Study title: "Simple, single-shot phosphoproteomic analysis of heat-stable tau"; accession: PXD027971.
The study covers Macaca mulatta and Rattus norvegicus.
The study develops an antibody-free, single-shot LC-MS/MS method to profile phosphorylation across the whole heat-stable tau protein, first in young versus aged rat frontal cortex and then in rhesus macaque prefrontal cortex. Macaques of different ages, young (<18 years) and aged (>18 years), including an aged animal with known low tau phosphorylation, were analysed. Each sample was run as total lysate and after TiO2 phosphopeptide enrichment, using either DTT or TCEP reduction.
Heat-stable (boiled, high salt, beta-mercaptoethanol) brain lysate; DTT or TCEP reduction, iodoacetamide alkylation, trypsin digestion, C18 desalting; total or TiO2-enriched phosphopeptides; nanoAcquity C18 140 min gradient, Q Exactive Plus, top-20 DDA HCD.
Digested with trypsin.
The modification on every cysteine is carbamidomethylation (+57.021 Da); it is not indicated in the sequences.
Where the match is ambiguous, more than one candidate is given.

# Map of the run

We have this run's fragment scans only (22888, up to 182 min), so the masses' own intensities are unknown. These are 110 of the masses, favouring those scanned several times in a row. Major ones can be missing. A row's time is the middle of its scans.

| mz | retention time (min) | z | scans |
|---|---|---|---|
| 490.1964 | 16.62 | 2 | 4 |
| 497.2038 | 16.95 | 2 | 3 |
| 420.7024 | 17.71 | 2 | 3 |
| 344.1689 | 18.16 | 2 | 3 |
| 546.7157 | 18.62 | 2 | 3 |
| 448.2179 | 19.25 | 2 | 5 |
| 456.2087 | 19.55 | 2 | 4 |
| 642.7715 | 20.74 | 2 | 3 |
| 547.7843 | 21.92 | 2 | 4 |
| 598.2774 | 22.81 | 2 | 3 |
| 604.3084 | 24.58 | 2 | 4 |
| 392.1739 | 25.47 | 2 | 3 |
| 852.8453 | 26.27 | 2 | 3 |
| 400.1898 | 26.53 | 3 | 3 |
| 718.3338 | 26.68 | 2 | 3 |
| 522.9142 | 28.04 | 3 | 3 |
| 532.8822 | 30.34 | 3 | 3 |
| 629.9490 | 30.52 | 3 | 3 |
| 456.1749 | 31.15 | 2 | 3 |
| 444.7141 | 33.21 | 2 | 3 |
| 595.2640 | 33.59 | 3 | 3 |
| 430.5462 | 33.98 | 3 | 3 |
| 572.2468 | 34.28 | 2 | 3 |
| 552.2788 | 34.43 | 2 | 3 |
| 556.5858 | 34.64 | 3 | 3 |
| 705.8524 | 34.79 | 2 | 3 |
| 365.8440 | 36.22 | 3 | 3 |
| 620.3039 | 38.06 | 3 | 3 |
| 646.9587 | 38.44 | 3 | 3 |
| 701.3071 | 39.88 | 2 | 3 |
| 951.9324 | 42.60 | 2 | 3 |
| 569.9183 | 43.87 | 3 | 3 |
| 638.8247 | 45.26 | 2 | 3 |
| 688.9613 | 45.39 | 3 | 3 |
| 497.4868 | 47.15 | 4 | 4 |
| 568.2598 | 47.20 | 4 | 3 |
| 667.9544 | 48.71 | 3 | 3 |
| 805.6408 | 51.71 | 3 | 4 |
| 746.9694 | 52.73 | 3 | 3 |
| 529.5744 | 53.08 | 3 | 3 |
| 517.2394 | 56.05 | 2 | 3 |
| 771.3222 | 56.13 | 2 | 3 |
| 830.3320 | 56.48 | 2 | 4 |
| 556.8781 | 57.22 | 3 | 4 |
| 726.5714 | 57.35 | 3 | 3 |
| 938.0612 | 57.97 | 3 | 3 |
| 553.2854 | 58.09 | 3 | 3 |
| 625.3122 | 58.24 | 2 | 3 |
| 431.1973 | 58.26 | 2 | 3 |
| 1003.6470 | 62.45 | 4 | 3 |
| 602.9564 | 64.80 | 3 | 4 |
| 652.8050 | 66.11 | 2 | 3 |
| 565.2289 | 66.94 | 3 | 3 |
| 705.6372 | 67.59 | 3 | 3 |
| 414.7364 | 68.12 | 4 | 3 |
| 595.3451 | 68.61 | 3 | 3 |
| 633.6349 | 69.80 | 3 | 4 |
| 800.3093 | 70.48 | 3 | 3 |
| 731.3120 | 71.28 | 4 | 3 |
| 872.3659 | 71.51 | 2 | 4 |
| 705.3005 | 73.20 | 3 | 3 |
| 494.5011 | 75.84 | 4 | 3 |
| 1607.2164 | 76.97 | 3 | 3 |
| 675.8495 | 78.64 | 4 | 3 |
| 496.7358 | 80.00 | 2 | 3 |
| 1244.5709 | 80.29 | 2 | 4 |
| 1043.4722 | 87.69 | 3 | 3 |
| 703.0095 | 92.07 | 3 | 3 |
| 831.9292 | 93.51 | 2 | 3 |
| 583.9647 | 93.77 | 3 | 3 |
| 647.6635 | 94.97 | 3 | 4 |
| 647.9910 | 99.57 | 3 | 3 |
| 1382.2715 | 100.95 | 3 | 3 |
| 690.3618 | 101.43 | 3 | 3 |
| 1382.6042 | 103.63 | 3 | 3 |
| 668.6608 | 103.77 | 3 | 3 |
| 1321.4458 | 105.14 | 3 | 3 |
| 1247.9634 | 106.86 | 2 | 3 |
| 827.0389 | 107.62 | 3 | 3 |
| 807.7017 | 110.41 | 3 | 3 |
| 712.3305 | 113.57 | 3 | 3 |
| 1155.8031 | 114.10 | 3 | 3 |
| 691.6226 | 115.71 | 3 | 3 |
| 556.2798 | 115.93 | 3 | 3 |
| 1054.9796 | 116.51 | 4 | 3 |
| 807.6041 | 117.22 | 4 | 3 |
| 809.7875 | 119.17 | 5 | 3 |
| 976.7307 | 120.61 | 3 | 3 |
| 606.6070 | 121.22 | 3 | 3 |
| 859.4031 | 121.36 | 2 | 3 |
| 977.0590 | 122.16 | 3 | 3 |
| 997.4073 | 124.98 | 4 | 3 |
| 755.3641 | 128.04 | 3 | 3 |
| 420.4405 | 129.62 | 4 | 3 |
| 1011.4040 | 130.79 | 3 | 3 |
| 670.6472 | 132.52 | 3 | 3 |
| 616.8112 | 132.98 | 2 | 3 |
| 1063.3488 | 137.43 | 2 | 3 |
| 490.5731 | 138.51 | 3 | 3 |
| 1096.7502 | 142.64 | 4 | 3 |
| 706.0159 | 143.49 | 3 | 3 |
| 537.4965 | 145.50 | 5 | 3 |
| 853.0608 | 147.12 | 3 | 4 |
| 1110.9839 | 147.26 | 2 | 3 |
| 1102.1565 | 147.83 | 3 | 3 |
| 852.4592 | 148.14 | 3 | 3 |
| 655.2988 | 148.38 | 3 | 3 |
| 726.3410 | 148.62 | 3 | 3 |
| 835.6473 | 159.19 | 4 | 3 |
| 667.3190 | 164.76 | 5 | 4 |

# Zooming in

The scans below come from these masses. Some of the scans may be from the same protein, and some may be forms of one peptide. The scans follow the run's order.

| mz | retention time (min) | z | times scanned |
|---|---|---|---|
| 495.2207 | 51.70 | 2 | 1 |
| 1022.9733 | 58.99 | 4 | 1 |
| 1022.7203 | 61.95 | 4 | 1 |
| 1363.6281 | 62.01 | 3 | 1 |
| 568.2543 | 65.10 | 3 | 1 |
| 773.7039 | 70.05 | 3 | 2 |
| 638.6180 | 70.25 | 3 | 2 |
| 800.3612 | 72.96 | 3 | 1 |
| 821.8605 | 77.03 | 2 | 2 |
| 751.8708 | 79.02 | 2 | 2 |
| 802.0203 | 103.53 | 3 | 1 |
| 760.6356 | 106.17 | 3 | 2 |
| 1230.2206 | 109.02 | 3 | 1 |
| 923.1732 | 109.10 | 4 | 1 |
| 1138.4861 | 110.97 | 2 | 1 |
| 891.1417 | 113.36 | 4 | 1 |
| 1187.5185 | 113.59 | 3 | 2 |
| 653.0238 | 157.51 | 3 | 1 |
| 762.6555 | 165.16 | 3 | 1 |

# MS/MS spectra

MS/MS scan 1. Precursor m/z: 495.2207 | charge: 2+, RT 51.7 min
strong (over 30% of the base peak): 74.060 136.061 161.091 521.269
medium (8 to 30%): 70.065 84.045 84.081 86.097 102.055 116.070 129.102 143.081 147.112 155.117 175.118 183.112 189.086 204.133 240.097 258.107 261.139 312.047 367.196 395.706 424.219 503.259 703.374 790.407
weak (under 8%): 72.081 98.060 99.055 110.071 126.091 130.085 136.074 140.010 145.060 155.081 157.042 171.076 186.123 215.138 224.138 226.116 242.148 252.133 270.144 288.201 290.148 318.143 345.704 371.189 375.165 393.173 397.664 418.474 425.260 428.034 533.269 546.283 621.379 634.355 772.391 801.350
Proposed peptide: TSS[Phospho]LPGYGK
Confidence in the match: 99%
Protein: Actin-binding LIM protein 1 (Ablim1, A0A8I5Y6A1, Rattus norvegicus)
Fragment annotation:
ion	m/z
y1 +K	147.112
y2 +G	204.133
y3 +Y	367.196
y4 +G	424.219
y5 +P	521.269
y5^2	261.139
y6 +L	634.355
y7 +S[Phospho]	801.350
b2 +TS	189.086
y1-H2O	129.102
y1-NH3	130.085
y2-H2O	186.123
y7-H3PO4	703.374
y8-H3PO4	790.407
y8-H3PO4^2	395.706
b2-H2O	171.076
b3-H3PO4	258.107
b4-H3PO4	371.189
a1	74.060
a2	161.091
int. PG	155.081
int. PGY	318.143
int. PGYG	375.165
immonium P	70.065
immonium K-NH3	84.081
immonium L/I	86.097
immonium Y	136.074

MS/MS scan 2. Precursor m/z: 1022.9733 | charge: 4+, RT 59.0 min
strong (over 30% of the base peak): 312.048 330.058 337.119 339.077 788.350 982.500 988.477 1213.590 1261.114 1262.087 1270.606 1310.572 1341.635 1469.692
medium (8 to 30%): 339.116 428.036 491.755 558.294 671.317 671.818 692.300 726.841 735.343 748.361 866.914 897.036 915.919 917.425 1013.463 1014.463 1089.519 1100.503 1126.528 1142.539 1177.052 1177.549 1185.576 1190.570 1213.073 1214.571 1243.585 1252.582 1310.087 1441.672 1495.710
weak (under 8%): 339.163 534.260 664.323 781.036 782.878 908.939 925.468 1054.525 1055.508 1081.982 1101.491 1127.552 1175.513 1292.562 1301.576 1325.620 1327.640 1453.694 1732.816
Proposed peptide: AQSEESRPQSLQQPATSTTETPAS[Phospho]PAHTTPQTQNTSGR selected as M+1
Confidence in the match: 90%
Protein: Cyclic AMP-dependent transcription factor ATF-2 (Atf2, Q00969, Rattus norvegicus)
Fragment annotation:
ion	m/z
y5	534.260
y9	988.477
y10 +T	1089.519
y11 +T	1190.570
y12 +H	1327.640
y12^2	664.323
y14 +PA	1495.710
y14^2	748.361
y17^2 +PAS[Phospho]	915.919
y22^2	1175.513
y25^2 +PAT	1310.087
b7	788.350
b9 +PQ	1013.463
b10 +S	1100.503
b11 +L	1213.590
b12 +Q	1341.635
b12^2	671.317
b13 +Q	1469.692
b13^2	735.343
y15-H3PO4^2	782.878
y17-H3PO4	1732.816
y17-H3PO4^2	866.914
y22-H3PO4^2	1126.528
y23-H3PO4^2	1177.052
y25-H3PO4^2	1261.114
y25-NH3^2	1301.576
b13-NH3^2	726.841
a11	1185.576
b12^2 M+1	671.818
b9 M+1	1014.463
y23-H3PO4^2 M+1	1177.549

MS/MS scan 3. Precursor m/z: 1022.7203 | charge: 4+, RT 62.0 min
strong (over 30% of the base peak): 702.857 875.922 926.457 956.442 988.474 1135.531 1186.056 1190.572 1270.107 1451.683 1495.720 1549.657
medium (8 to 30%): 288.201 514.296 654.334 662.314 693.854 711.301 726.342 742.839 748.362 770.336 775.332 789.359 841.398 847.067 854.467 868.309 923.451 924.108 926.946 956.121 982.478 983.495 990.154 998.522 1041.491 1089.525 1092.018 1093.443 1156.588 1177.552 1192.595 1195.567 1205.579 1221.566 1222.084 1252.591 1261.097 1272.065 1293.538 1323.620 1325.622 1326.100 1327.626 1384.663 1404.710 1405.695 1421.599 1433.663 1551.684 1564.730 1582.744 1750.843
Proposed peptide: AQS[Phospho]EESRPQSLQQPATSTTETPASPAHTTPQTQNTSGR
Confidence in the match: 55%
Runners-up: AQSEES[Phospho]RPQSLQQPATSTTETPASPAHTTPQTQNTSGR (confidence 45%)
These differ only in where the modification sits.
Protein: Cyclic AMP-dependent transcription factor ATF-2 (Atf2, Q00969, Rattus norvegicus)
Fragment annotation for the leading candidate:
ion	m/z
y6	662.314
y9 +PQT	988.474
y10 +T	1089.525
y11 +T	1190.572
y12 +H	1327.626
y14 +PA	1495.720
y14^2	748.362
y15 +S	1582.744
y17 +PA	1750.843
y17^2	875.922
y18^2 +T	926.457
y20^2 +TE	1041.491
y21^2 +T	1092.018
y22^2 +S	1135.531
y23^2 +T	1186.056
y24^2 +A	1221.566
y25^2 +P	1270.107
y25^3	847.067
b7	868.309
b11	1293.538
b12 +Q	1421.599
b12^2	711.301
b13 +Q	1549.657
b13^2	775.332
y15-H2O	1564.730
y23-NH3^2	1177.552
y25-H2O^2	1261.097
y26-NH3^2	1325.622
b7-H3PO4	770.336
b11-H3PO4	1195.567
b12-H3PO4	1323.620
b13-H3PO4	1451.683
b13-H3PO4^2	726.342

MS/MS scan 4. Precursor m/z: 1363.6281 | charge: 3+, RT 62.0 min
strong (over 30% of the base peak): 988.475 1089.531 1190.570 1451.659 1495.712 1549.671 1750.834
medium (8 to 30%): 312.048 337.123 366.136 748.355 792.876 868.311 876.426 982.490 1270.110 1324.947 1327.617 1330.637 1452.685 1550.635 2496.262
Proposed peptide: AQS[Phospho]EESRPQSLQQPATSTTETPASPAHTTPQTQNTSGR selected as M+1
Confidence in the match: 25%
Runners-up: AQSEES[Phospho]RPQSLQQPATSTTETPASPAHTTPQTQNTSGR selected as M+1 (confidence 15%); AQS[Phospho]EESRPQSLQQ[Deamidated]PATSTTETPASPAHTTPQTQNTSGR (confidence 5%); AQSEESRPQS[Phospho]LQQPATSTTETPASPAHTTPQTQNTSGR selected as M+1 (confidence 5%)
Protein: Cyclic AMP-dependent transcription factor ATF-2 (Atf2, Q00969, Rattus norvegicus), if the peptide is right
Fragment annotation for the leading candidate:
ion	m/z
y9	988.475
y10 +T	1089.531
y11 +T	1190.570
y12 +H	1327.617
y14 +PA	1495.712
y14^2	748.355
y17 +PAS	1750.834
y25^2	1270.110
b7	868.311
b13	1549.671
b13-H3PO4	1451.659
p-H3PO4^3	1330.637

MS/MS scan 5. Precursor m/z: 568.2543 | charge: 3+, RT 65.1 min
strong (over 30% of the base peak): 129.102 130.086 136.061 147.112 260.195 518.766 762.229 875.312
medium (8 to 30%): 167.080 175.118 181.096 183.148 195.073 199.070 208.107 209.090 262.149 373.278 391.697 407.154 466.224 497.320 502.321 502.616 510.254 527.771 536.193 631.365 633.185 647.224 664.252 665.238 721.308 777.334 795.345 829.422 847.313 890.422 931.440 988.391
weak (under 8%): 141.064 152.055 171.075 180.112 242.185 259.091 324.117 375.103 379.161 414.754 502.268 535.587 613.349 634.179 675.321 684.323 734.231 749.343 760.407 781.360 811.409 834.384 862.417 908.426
Proposed peptide: AS[Phospho]PELGHPLSQEDSR
Confidence in the match: 90%
Protein: Apoptosis-associated tyrosine kinase (Aatk, A0ABK0M0C0, Rattus norvegicus)
Fragment annotation:
ion	m/z
y1 +R	175.118
y2 +S	262.149
y6	721.308
y7 +L	834.384
y8 +P	931.440
y8^2	466.224
y12^2	684.323
y12-H2O^2	675.321
b2-H3PO4	141.064
p-H3PO4^3	535.587

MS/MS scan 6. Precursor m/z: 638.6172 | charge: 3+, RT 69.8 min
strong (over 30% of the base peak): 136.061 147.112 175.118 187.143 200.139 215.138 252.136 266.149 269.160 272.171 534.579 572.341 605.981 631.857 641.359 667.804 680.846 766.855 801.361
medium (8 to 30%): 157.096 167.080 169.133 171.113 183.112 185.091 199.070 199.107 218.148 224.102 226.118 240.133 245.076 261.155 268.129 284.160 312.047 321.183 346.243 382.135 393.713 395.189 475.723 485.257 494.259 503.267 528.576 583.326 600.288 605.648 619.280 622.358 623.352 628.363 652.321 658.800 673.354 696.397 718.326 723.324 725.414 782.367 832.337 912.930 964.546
Proposed peptide: TLS[Phospho]PTPSAEGFQDGRDR
Confidence in the match: 99%
Protein: Actin-binding LIM protein 1 (Ablim1, A0A8I5Y6A1, Rattus norvegicus)
Fragment annotation:
ion	m/z
y1 +R	175.118
y4 +GRD	503.267
y4^2	252.136
y8^2	475.723
y11^2 +SAE	619.280
y12^2 +P	667.804
y13^2 +T	718.326
y14^2 +P	766.855
b2 +TL	215.138
b3 +S[Phospho]	382.135
y4-H2O	485.257
y5-H2O	600.288
y12-H2O^2	658.800
y15-H3PO4^2	801.361
b3-H3PO4	284.160
a2	187.143

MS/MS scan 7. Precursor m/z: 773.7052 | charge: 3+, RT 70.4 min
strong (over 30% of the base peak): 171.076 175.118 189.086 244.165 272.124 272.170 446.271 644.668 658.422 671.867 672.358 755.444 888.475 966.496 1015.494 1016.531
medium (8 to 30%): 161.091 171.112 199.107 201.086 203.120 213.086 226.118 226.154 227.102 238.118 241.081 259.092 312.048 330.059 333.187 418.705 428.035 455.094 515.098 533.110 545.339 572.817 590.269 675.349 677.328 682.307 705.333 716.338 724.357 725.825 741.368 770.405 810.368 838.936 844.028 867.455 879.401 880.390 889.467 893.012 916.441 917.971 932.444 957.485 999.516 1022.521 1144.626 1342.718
Proposed peptide: TSTPTGHGAS[Phospho]PTKQDDLVISAR
Confidence in the match: 99%
Protein: Diacylglycerol lipase-alpha (Dagla, Q5YLM1, Rattus norvegicus)
Fragment annotation:
ion	m/z
y1 +R	175.118
y3 +SA	333.187
y4 +I	446.271
y5 +V	545.339
y6 +L	658.422
y8 +DD	888.475
y9 +Q	1016.531
y10 +K	1144.626
y10^2	572.817
y12 +PT	1342.718
y12^2	671.867
y17^2	916.441
y19^3 +PT	677.328
b2 +TS	189.086
b7	682.307
b9 +GA	810.368
y7-H2O	755.444
y15-H3PO4^2	770.405
y16-H3PO4^2	838.936
y18-H3PO4^2	917.971
y19-H3PO4^2	966.496
b2-H2O	171.076
b3-H2O	272.124
a2	161.091
int. TP-CO	171.112
int. TP	199.107

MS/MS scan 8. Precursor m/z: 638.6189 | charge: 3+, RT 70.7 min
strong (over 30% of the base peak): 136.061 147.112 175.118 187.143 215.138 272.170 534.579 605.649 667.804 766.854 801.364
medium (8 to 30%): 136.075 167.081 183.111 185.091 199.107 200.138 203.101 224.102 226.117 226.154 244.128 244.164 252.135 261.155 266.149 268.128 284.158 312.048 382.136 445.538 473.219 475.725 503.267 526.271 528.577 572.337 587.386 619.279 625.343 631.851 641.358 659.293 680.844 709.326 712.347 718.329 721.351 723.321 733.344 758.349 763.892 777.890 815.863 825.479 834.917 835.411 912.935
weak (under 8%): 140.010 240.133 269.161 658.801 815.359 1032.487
Same precursor as scan 6. Shared peaks include scan 6's y1, y4, y4^2, y8^2, y11^2, y12^2, y13^2 and y14^2.
Proposed peptide: TLS[Phospho]PTPSAEGFQDGRDR
Confidence in the match: 99%
Protein: Actin-binding LIM protein 1 (Ablim1, A0A8I5Y6A1, Rattus norvegicus)
Fragment annotation:
ion	m/z
y1 +R	175.118
y4 +GRD	503.267
y4^2	252.135
y8^2	475.725
y11^2 +SAE	619.279
y12^2 +P	667.804
y13^2 +T	718.329
y14^2 +P	766.854
b2 +TL	215.138
b3 +S[Phospho]	382.136
y12-H2O^2	658.801
y13-H2O^2	709.326
y15-H3PO4^2	801.364
b3-H3PO4	284.158
a2	187.143

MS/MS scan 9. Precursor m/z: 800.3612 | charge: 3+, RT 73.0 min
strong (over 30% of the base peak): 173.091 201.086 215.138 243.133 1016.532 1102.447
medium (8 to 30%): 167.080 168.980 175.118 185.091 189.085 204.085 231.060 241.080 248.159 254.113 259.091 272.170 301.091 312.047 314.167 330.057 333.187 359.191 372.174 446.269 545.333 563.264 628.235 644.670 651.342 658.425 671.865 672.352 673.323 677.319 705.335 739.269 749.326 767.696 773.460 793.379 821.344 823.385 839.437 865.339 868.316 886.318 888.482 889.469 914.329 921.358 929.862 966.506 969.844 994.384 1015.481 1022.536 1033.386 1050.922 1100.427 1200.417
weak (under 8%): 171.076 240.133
Relative to scan 7, the neutral mass is about 79.97 Da heavier. The peaks in common include that scan's y3, y4, y5, y6, y8, y9, y12^2 and y19^3.
Proposed peptide: TST[Phospho]PTGHGAS[Phospho]PTKQDDLVISAR
Confidence in the match: 75%
Runners-up: TST[Phospho]PT[Phospho]GHGASPTKQDDLVISAR (confidence 10%); TS[Phospho]TPTGHGAS[Phospho]PTKQDDLVISAR (confidence 5%)
These differ only in where the modification sits.
Protein: Diacylglycerol lipase-alpha (Dagla, Q5YLM1, Rattus norvegicus)
Fragment annotation for the leading candidate:
ion	m/z
y1 +R	175.118
y3 +SA	333.187
y4 +I	446.269
y5 +V	545.333
y6 +L	658.425
y8 +DD	888.482
y9 +Q	1016.532
y12^2 +PTK	671.865
y19^2	1015.481
y19^3	677.319
b2 +TS	189.085
y19-H3PO4^2	966.506
b2-H2O	171.076
p-H3PO4^3	767.696

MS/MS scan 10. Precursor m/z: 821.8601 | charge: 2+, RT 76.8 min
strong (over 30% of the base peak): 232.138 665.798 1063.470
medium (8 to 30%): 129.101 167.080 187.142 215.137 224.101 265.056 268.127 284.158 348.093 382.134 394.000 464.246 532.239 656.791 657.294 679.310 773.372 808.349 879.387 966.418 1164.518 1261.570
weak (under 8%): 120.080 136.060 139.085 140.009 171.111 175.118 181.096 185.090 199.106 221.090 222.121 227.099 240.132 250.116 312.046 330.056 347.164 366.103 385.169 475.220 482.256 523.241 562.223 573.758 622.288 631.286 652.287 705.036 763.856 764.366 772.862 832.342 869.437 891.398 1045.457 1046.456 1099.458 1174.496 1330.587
Against scan 6, the neutral mass is about 271.12 Da lighter. The peaks in common include that scan's b2, b3 and y1. Shifted by that mass, divided by the ion's charge: scan 6's y4 to 232.138 (y2 here), y12^2 to 532.239 (y10^2 here), y14^2 to 631.286 (y12^2 here).
Proposed peptide: TLS[Phospho]PTPSAEGFQDGR
Confidence in the match: 99%
Protein: Actin-binding LIM protein 1 (Ablim1, A0A8I5Y6A1, Rattus norvegicus)
Fragment annotation:
ion	m/z
y1 +R	175.118
y2 +G	232.138
y3 +D	347.164
y4 +Q	475.220
y5 +F	622.288
y6 +G	679.310
y7 +E	808.349
y8 +A	879.387
y9 +S	966.418
y10 +P	1063.470
y10^2	532.239
y11 +T	1164.518
y12 +P	1261.570
y12^2	631.286
b2 +TL	215.137
b3 +S[Phospho]	382.134
y10-H2O	1045.457
y11-H2O^2	573.758
y13-H3PO4	1330.587
y13-H3PO4^2	665.798
b3-H3PO4	284.158
b5-H3PO4	482.256
b5-H2O	562.223
a2	187.142
p-H3PO4^2	772.862
int. PS-H2O	167.080
int. PT-CO	171.111
int. PT-H2O	181.096
int. PS	185.090
int. PT	199.106
int. S[Phospho]P	265.056
int. S[Phospho]PT-H2O	348.093
int. S[Phospho]PT	366.103
int. PSAE	385.169
immonium F	120.080
y10-H2O M+1	1046.456

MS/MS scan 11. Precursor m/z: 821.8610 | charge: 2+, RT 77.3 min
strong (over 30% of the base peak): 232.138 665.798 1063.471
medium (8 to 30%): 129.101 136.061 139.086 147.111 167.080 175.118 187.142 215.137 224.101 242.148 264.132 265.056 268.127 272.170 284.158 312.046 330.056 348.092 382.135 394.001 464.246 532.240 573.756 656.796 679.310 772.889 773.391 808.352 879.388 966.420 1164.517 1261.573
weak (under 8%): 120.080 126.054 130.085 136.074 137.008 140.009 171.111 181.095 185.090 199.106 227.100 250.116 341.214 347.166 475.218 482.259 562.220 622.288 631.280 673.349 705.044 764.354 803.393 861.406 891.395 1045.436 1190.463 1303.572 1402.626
The same precursor as scan 10. Shared peaks include that scan's y6, y7, y8, y9, y10, y10^2, y11 and y12.
Proposed peptide: TLS[Phospho]PTPSAEGFQDGR
Confidence in the match: 99%
Protein: Actin-binding LIM protein 1 (Ablim1, A0A8I5Y6A1, Rattus norvegicus)
Fragment annotation:
ion	m/z
y1 +R	175.118
y2 +G	232.138
y3 +D	347.166
y4 +Q	475.218
y5 +F	622.288
y6 +G	679.310
y7 +E	808.352
y8 +A	879.388
y9 +S	966.420
y10 +P	1063.471
y10^2	532.240
y11 +T	1164.517
y12 +P	1261.573
b2 +TL	215.137
b3 +S[Phospho]	382.135
y11-H2O^2	573.756
y13-H3PO4^2	665.798
b3-H3PO4	284.158
b5-H3PO4	482.259
b5-H2O	562.220
a2	187.142
int. PS-H2O	167.080
int. PT-CO	171.111
int. PT-H2O	181.095
int. PS	185.090
int. PT	199.106
int. S[Phospho]P	265.056
immonium F	120.080

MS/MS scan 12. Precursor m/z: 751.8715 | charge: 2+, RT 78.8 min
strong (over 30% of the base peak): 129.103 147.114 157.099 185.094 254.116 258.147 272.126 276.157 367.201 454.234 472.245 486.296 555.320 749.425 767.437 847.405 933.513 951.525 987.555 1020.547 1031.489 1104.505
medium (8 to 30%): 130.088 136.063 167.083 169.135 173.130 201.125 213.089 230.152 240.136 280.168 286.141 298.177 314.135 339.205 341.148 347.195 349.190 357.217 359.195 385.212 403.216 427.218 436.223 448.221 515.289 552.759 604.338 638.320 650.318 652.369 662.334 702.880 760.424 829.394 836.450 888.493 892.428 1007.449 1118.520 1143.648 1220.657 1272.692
Proposed peptide: SPTIPSES[Phospho]KHALR
Confidence in the match: 30%
Runners-up: SPTIPS[Phospho]ESKHALR (confidence 15%)
These differ only in where the modification sits.
Protein: PWWP domain-containing protein MUM1L1 (EGK_21068, F7HCW1, Macaca mulatta), if the peptide is right
Fragment annotation for the leading candidate:
ion	m/z
y9	1104.505
y9^2	552.759
b2 +SP	185.094
b3 +T	286.141
b9	1007.449
y11-H3PO4	1220.657
b2-H2O	167.083
a2	157.099
a3	258.147
p-H3PO4^2	702.880

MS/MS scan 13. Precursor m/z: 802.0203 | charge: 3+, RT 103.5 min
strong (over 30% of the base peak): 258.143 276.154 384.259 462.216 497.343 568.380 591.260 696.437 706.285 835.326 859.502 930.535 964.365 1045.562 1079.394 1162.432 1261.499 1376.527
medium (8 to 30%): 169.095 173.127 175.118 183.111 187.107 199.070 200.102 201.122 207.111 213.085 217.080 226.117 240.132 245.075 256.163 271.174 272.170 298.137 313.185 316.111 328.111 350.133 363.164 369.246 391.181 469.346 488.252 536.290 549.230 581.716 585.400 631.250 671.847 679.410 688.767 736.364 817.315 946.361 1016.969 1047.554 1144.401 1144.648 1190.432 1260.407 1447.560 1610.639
Proposed peptide: KAALLAQYADVT[Phospho]DEEDEADEK
Confidence in the match: 99%
Protein: Coiled-coil domain-containing protein 43 (Ccdc43, Q5BK07, Rattus norvegicus)
Fragment annotation:
ion	m/z
y2 +EK	276.154
y3 +D	391.181
y4 +A	462.216
y5 +E	591.260
y6 +D	706.285
y7 +E	835.326
y8 +E	964.365
y9 +D	1079.394
y10 +T[Phospho]	1260.407
b3 +KAA	271.174
b4 +L	384.259
b5 +L	497.343
b6 +A	568.380
b7 +Q	696.437
b8 +Y	859.502
b9 +A	930.535
b10 +D	1045.562
y2-H2O	258.143
y7-H2O	817.315
y8-H2O	946.361
y10-H3PO4	1162.432
y10-H3PO4^2	581.716
y11-H3PO4	1261.499
y11-H3PO4^2	631.250
y12-H3PO4	1376.527
y12-H3PO4^2	688.767
y13-H3PO4	1447.560
y14-H3PO4	1610.639
b2-NH3	183.111
b7-NH3	679.410
b13-H3PO4^2	671.847
b14-H3PO4^2	736.364
a5	469.346
int. AQ	200.102
int. DE-CO	217.080
int. DE	245.075
int. AAL	256.163
int. LAQ	313.185
int. DEA	316.111
int. YAD	350.133
int. AQY	363.164
int. AALL	369.246

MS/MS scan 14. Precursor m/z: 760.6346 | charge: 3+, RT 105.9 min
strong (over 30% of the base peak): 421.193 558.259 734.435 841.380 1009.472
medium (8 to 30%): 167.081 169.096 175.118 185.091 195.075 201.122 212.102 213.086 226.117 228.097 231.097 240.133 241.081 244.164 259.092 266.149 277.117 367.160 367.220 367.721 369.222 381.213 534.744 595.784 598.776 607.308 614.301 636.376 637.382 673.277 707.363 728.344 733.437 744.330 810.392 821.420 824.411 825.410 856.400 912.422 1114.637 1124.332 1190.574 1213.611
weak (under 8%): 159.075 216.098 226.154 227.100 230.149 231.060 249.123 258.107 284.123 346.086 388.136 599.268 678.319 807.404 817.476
Proposed peptide: FEEEEDDDDFPAPADGYYR
Confidence in the match: 90%
Protein: Synaptic vesicle glycoprotein 2A (Sv2a, Q02563, Rattus norvegicus)
Fragment annotation:
ion	m/z
y1 +R	175.118
y4 +GYY	558.259
y6 +AD	744.330
y7 +P	841.380
y7^2	421.193
y8 +A	912.422
y9 +P	1009.472
b2 +FE	277.117
b9	1124.332
a2	249.123
int. APA	240.133
int. PAP	266.149
int. PAD	284.123
int. DDD	346.086
int. EEE	388.136

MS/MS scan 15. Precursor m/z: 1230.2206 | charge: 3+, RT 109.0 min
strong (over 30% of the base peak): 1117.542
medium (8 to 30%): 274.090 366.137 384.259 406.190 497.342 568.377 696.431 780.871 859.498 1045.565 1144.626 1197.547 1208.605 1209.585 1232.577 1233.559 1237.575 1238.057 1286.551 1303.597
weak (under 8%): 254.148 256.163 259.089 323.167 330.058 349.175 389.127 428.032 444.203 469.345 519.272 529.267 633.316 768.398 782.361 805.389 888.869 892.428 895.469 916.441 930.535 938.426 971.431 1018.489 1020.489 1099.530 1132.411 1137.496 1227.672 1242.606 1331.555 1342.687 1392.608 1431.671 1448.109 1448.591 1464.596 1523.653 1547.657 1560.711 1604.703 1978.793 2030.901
Against scan 13, the neutral mass is about 1284.60 Da heavier. Recurring here: that scan's b4, b5, b6, b7, b8, b9 and b10.
Proposed peptide: KAALLAQYADVT[Phospho]DEEDEADEKADPGASTANIGSDK
Confidence in the match: 99%
Protein: Coiled-coil domain-containing protein 43 (Ccdc43, Q5BK07, Rattus norvegicus)
Fragment annotation:
ion	m/z
y3 +SDK	349.175
y4 +G	406.190
y5 +I	519.272
y6 +N	633.316
y8 +TA	805.389
y9 +S	892.428
y11 +GA	1020.489
y12 +P	1117.542
y13 +D	1232.577
y14 +A	1303.597
y16^2 +EK	780.871
y19^2 +EAD	938.426
b4	384.259
b5 +L	497.342
b6 +A	568.377
b7 +Q	696.431
b8 +Y	859.498
b9 +A	930.535
b10 +D	1045.565
b11 +V	1144.626
b23^2	1286.551
y12-H2O	1099.530
y28-H3PO4^2	1448.109
y30-H3PO4^2	1547.657
b3-NH3	254.148
b12-H3PO4	1227.672
b13-H3PO4	1342.687
b19-H3PO4	2030.901
a5	469.345
p-H3PO4^3	1197.547
int. AAL	256.163
int. EE	259.089
int. ADEK	444.203

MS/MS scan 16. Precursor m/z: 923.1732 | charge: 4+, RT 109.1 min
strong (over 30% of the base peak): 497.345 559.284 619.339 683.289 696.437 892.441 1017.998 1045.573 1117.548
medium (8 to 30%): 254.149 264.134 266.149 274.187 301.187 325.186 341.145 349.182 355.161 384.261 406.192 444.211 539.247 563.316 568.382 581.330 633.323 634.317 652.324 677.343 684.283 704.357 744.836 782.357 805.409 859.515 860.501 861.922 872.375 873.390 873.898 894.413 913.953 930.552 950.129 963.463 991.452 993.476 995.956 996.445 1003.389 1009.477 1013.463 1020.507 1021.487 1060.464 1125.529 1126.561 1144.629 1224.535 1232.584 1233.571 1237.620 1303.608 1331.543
Proposed peptide: KAALLAQYADVT[Phospho]DEEDEADEKADPGASTANIGSDK selected as M+1
Confidence in the match: 99%
Protein: Coiled-coil domain-containing protein 43 (Ccdc43, Q5BK07, Rattus norvegicus)
Fragment annotation:
ion	m/z
y4	406.192
y6 +NI	633.323
y7 +A	704.357
y8 +T	805.409
y9 +S	892.441
y10 +A	963.463
y11 +G	1020.507
y12 +P	1117.548
y12^2	559.284
y13 +D	1232.584
y14 +A	1303.608
y18^2	873.898
y20^2 +DE	995.956
y21^2 +E	1060.464
b4	384.261
b5 +L	497.345
b6 +A	568.382
b7 +Q	696.437
b8 +Y	859.515
b9 +A	930.552
b10 +D	1045.573
b11 +V	1144.629
b3-NH3	254.149
int. ADPG	341.145
int. ADEK	444.211

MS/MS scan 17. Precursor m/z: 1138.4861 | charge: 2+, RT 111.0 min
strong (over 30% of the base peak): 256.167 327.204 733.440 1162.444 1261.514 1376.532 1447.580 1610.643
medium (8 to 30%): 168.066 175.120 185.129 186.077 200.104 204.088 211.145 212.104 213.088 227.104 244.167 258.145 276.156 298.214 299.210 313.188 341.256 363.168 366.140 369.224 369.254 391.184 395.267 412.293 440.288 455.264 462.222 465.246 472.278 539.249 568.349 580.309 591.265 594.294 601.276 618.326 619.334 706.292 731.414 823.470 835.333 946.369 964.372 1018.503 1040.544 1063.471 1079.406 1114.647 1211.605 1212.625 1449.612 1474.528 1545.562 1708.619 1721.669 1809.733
Relative to scan 13, this peptide measures about 128.08 Da lighter. Recurring here: that scan's y2, y3, y4, y5, y6, y7, y8 and y9. Shifted by that mass: that scan's b5 to 369.254 (b4 here), b6 to 440.288 (b5 here), b7 to 568.349 (b6 here), b8 to 731.414 (b7 here).
Proposed peptide: AALLAQYADVT[Phospho]DEEDEADEK
Confidence in the match: 90%
Protein: Coiled-coil domain-containing protein 43 (Ccdc43, Q5BK07, Rattus norvegicus)
Fragment annotation:
ion	m/z
y2 +EK	276.156
y3 +D	391.184
y4 +A	462.222
y5 +E	591.265
y6 +D	706.292
y7 +E	835.333
y8 +E	964.372
y9 +D	1079.406
y12 +DVT[Phospho]	1474.528
y13 +A	1545.562
y14 +Y	1708.619
b3 +AAL	256.167
b4 +L	369.254
b5 +A	440.288
b6 +Q	568.349
b7 +Y	731.414
y2-H2O	258.145
y8-H2O	946.369
y10-H3PO4	1162.444
y11-H3PO4	1261.514
y12-H3PO4	1376.532
y13-H3PO4	1447.580
y14-H3PO4	1610.643
y16-H3PO4	1809.733
a4	341.256
a5	412.293
int. AL	185.129
int. AQ	200.104
int. ALL	298.214
int. LAQ	313.188
int. AQY	363.168

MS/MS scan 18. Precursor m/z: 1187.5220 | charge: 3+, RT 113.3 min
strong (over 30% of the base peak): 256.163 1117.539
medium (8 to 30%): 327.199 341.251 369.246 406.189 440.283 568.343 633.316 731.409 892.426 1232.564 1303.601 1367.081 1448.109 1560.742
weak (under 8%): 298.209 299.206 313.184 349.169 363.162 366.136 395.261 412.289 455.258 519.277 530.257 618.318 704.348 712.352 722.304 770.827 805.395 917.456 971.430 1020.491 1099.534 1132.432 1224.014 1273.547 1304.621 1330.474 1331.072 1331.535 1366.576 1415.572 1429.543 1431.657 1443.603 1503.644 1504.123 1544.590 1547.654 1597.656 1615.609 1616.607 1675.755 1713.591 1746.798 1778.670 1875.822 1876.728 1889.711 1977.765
Compared with scan 15, the neutral mass is about 128.10 Da lighter. The peaks in common include that scan's y5, y6, y8, y9, y11, y12, y13 and y14. Moved by the same mass: that scan's b4 to 256.163 (b3 here), b5 to 369.246 (b4 here), b6 to 440.283 (b5 here), b7 to 568.343 (b6 here), b8 to 731.409 (b7 here).
Proposed peptide: AALLAQYADVT[Phospho]DEEDEADEKADPGASTANIGSDK
Confidence in the match: 99%
Protein: Coiled-coil domain-containing protein 43 (Ccdc43, Q5BK07, Rattus norvegicus)
Fragment annotation:
ion	m/z
y3 +SDK	349.169
y4 +G	406.189
y5 +I	519.277
y6 +N	633.316
y7 +A	704.348
y8 +T	805.395
y9 +S	892.426
y11 +GA	1020.491
y12 +P	1117.539
y13 +D	1232.564
y14 +A	1303.601
y16 +EK	1560.742
y17 +D	1675.755
y18 +A	1746.798
y19 +E	1875.822
y27^2	1415.572
b3 +AAL	256.163
b4 +L	369.246
b5 +A	440.283
b6 +Q	568.343
b7 +Y	731.409
b9 +AD	917.456
y12-H2O	1099.534
y24-H3PO4^2	1224.014
y25-H3PO4^2	1273.547
y26-H3PO4^2	1331.072
y27-H3PO4^2	1366.576
y28-H3PO4^2	1448.109
y30-H3PO4^2	1547.654
b31-H2O^2	1597.656
a4	341.251
a5	412.289
int. ALL	298.209
int. LAQ	313.184
int. AQY	363.162
y27-H3PO4^2 M+1	1367.081

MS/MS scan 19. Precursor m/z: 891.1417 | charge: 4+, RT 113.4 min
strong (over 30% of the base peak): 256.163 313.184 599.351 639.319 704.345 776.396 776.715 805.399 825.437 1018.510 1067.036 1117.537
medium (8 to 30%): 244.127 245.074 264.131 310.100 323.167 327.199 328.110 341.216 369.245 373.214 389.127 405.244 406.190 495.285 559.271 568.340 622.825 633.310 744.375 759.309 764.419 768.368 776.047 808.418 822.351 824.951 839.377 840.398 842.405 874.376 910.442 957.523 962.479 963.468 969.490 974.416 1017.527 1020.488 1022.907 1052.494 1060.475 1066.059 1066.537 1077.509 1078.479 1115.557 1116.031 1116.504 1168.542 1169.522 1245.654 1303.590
Proposed peptide: AALLAQY[Phospho]ADVTDEEDEADEKADPGASTANIGSDK selected as M+1
Confidence in the match: 65%
Runners-up: AALLAQYADVT[Phospho]DEEDEADEKADPGASTANIGSDK selected as M+1 (confidence 25%)
These differ only in where the modification sits.
Protein: Coiled-coil domain-containing protein 43 (Ccdc43, Q5BK07, Rattus norvegicus)
Fragment annotation for the leading candidate:
ion	m/z
y4	406.190
y6 +NI	633.310
y7 +A	704.345
y8 +T	805.399
y10 +AS	963.468
y11 +G	1020.488
y12 +P	1117.537
y12^2	559.271
y14 +AD	1303.590
y21^2	1060.475
y24^3 +TDE	822.351
b3 +AAL	256.163
b4 +L	369.245
b6 +AQ	568.340
y2-H2O	244.127
b10-H2O	1078.479
int. LAQ	313.184

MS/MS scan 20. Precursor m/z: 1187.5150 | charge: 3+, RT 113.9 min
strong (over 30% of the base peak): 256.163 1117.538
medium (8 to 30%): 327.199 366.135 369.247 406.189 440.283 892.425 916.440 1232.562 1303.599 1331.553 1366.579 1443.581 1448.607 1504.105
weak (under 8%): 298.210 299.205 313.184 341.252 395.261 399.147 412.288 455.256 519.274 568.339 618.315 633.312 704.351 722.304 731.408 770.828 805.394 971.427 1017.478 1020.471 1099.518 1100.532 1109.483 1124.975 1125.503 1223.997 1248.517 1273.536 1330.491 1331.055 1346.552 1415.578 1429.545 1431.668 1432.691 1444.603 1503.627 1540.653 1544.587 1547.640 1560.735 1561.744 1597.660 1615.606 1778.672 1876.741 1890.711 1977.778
Same precursor as scan 18. The peaks in common include that scan's y6, y7, y8, y9, y12, y13, y14 and y16.
Proposed peptide: AALLAQYADVT[Phospho]DEEDEADEKADPGASTANIGSDK
Confidence in the match: 99%
Protein: Coiled-coil domain-containing protein 43 (Ccdc43, Q5BK07, Rattus norvegicus)
Fragment annotation:
ion	m/z
y4	406.189
y5 +I	519.274
y6 +N	633.312
y7 +A	704.351
y8 +T	805.394
y9 +S	892.425
y12 +PGA	1117.538
y13 +D	1232.562
y14 +A	1303.599
y16 +EK	1560.735
y22^2	1124.975
b3 +AAL	256.163
b4 +L	369.247
b5 +A	440.283
b6 +Q	568.339
b7 +Y	731.408
y12-H2O	1099.518
y24-H3PO4^2	1223.997
y25-H3PO4^2	1273.536
y26-H3PO4^2	1331.055
y27-H3PO4^2	1366.579
y30-H3PO4^2	1547.640
b31-H2O^2	1597.660
a4	341.252
a5	412.288
int. ALL	298.210
int. LAQ	313.184
y26-H3PO4^2 M+1	1331.553
y16 M+1	1561.744

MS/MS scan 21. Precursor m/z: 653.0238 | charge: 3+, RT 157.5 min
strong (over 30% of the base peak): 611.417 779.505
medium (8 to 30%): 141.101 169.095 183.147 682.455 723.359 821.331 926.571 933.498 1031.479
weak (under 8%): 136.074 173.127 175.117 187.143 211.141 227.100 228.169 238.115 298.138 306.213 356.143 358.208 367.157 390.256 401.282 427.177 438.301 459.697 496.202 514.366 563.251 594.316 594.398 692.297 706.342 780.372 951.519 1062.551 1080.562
Proposed peptide: VKS[Phospho]PAEEPLFPAPLLLR
Confidence in the match: 99%
Protein: F-actin monooxygenase (Mical3, A0A8I6A4K7, Rattus norvegicus)
Fragment annotation:
ion	m/z
y1 +R	175.117
y3 +LL	401.282
y4 +L	514.366
y5 +P	611.417
y5^2	306.213
y6 +A	682.455
y7 +P	779.505
y7^2	390.256
y8 +F	926.571
b2 +VK	228.169
b5 +S[Phospho]PA	563.251
b6 +E	692.297
b7 +E	821.331
b8^2 +P	459.697
b9 +L	1031.479
b2-NH3	211.141
b6-H3PO4	594.316
b7-H3PO4	723.359
b9-H3PO4	933.498
b10-H3PO4	1080.562
int. PA-CO	141.101
int. PA	169.095
int. EP	227.100
int. PAE	298.138
int. EEP	356.143
int. PLF	358.208
int. PAEE	427.177

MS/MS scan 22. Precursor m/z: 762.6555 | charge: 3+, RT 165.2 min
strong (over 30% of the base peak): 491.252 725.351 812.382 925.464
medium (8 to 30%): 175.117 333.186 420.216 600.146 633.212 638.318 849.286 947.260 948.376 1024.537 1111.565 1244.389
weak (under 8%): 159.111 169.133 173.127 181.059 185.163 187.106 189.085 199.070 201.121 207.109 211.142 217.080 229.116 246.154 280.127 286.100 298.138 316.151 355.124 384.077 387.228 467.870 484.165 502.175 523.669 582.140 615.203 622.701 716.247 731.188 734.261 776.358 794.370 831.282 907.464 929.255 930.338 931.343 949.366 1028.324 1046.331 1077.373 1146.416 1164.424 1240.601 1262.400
Proposed peptide: TDS[Phospho]SEMTDVESVISSFASSAR
Confidence in the match: 90%
Protein: Protein kinase inhibitor beta, cAMP dependent, catalytic, isoform CRA_a (Pkib, F6Q5H6, Rattus norvegicus)
Fragment annotation:
ion	m/z
y1 +R	175.117
y2 +A	246.154
y3 +S	333.186
y4 +S	420.216
y5 +A	491.252
y6 +F	638.318
y7 +S	725.351
y8 +S	812.382
y9 +I	925.464
y10 +V	1024.537
y11 +S	1111.565
y12 +E	1240.601
b2 +TD	217.080
b3 +S[Phospho]	384.077
b5 +SE	600.146
b6 +M	731.188
b8 +TD	947.260
b9 +V	1046.331
b11 +ES	1262.400
y8-H2O	794.370
b2-H2O	199.070
b3-H3PO4	286.100
b5-H3PO4	502.175
b5-H2O	582.140
b6-H3PO4	633.212
b7-H3PO4	734.261
b8-H3PO4	849.286
b8-H2O	929.255
b9-H2O	1028.324
b11-H3PO4	1164.424
b11-H2O	1244.389
a2	189.085
int. SV-CO	159.111
int. IS-CO	173.127
int. SV	187.106
int. IS	201.121
int. VE	229.116

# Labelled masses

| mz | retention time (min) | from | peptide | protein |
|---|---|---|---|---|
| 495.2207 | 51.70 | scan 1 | TSS[Phospho]LPGYGK | Ablim1 |
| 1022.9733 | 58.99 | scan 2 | AQSEESRPQSLQQPATSTTETPAS[Phospho]PAHTTPQTQNTSGR selected as M+1 | Atf2 |
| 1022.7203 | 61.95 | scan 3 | AQS[Phospho]EESRPQSLQQPATSTTETPASPAHTTPQTQNTSGR (site uncertain) | Atf2 |
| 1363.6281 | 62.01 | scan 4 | AQS[Phospho]EESRPQSLQQPATSTTETPASPAHTTPQTQNTSGR selected as M+1 (only a guess) | Atf2, if the peptide is right |
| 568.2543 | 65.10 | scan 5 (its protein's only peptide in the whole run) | AS[Phospho]PELGHPLSQEDSR | Aatk (rests on one peptide) |
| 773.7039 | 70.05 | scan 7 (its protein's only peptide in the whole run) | TSTPTGHGAS[Phospho]PTKQDDLVISAR | Dagla (rests on one peptide) |
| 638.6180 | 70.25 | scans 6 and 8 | TLS[Phospho]PTPSAEGFQDGRDR | Ablim1 |
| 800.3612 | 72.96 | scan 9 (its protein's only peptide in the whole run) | TST[Phospho]PTGHGAS[Phospho]PTKQDDLVISAR (site uncertain) | Dagla (rests on one peptide) |
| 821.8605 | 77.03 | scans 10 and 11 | TLS[Phospho]PTPSAEGFQDGR | Ablim1 |
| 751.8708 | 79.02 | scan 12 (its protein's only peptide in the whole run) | SPTIPSES[Phospho]KHALR (only a guess) | PWWP domain-containing protein MUM1L1 (F7HCW1), if the peptide is right (rests on one peptide) |
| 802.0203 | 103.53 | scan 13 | KAALLAQYADVT[Phospho]DEEDEADEK | Ccdc43 |
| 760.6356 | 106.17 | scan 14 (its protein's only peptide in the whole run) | FEEEEDDDDFPAPADGYYR | Sv2a (rests on one peptide) |
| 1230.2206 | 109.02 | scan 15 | KAALLAQYADVT[Phospho]DEEDEADEKADPGASTANIGSDK | Ccdc43 |
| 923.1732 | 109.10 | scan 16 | KAALLAQYADVT[Phospho]DEEDEADEKADPGASTANIGSDK selected as M+1 | Ccdc43 |
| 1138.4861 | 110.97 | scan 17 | AALLAQYADVT[Phospho]DEEDEADEK | Ccdc43 |
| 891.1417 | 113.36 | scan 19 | AALLAQY[Phospho]ADVTDEEDEADEKADPGASTANIGSDK selected as M+1 (site uncertain) | Ccdc43 |
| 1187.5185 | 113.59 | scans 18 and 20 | AALLAQYADVT[Phospho]DEEDEADEKADPGASTANIGSDK | Ccdc43 |
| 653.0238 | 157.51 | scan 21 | VKS[Phospho]PAEEPLFPAPLLLR | Mical3 |
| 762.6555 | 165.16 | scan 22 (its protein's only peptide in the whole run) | TDS[Phospho]SEMTDVESVISSFASSAR | Pkib (rests on one peptide) |

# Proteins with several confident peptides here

- Scans 1, 6, 8, 10 and 11: 3 peptides of Actin-binding LIM protein 1 (Ablim1, A0A8I5Y6A1, Rattus norvegicus). These scans cover residues 500-516 and 764-772 of its 889 residues.
- Scans 13, 15, 16, 17, 18, 19 and 20: 4 peptides of Coiled-coil domain-containing protein 43 (Ccdc43, Q5BK07, Rattus norvegicus). These scans cover residues 126-160 of its 222 residues.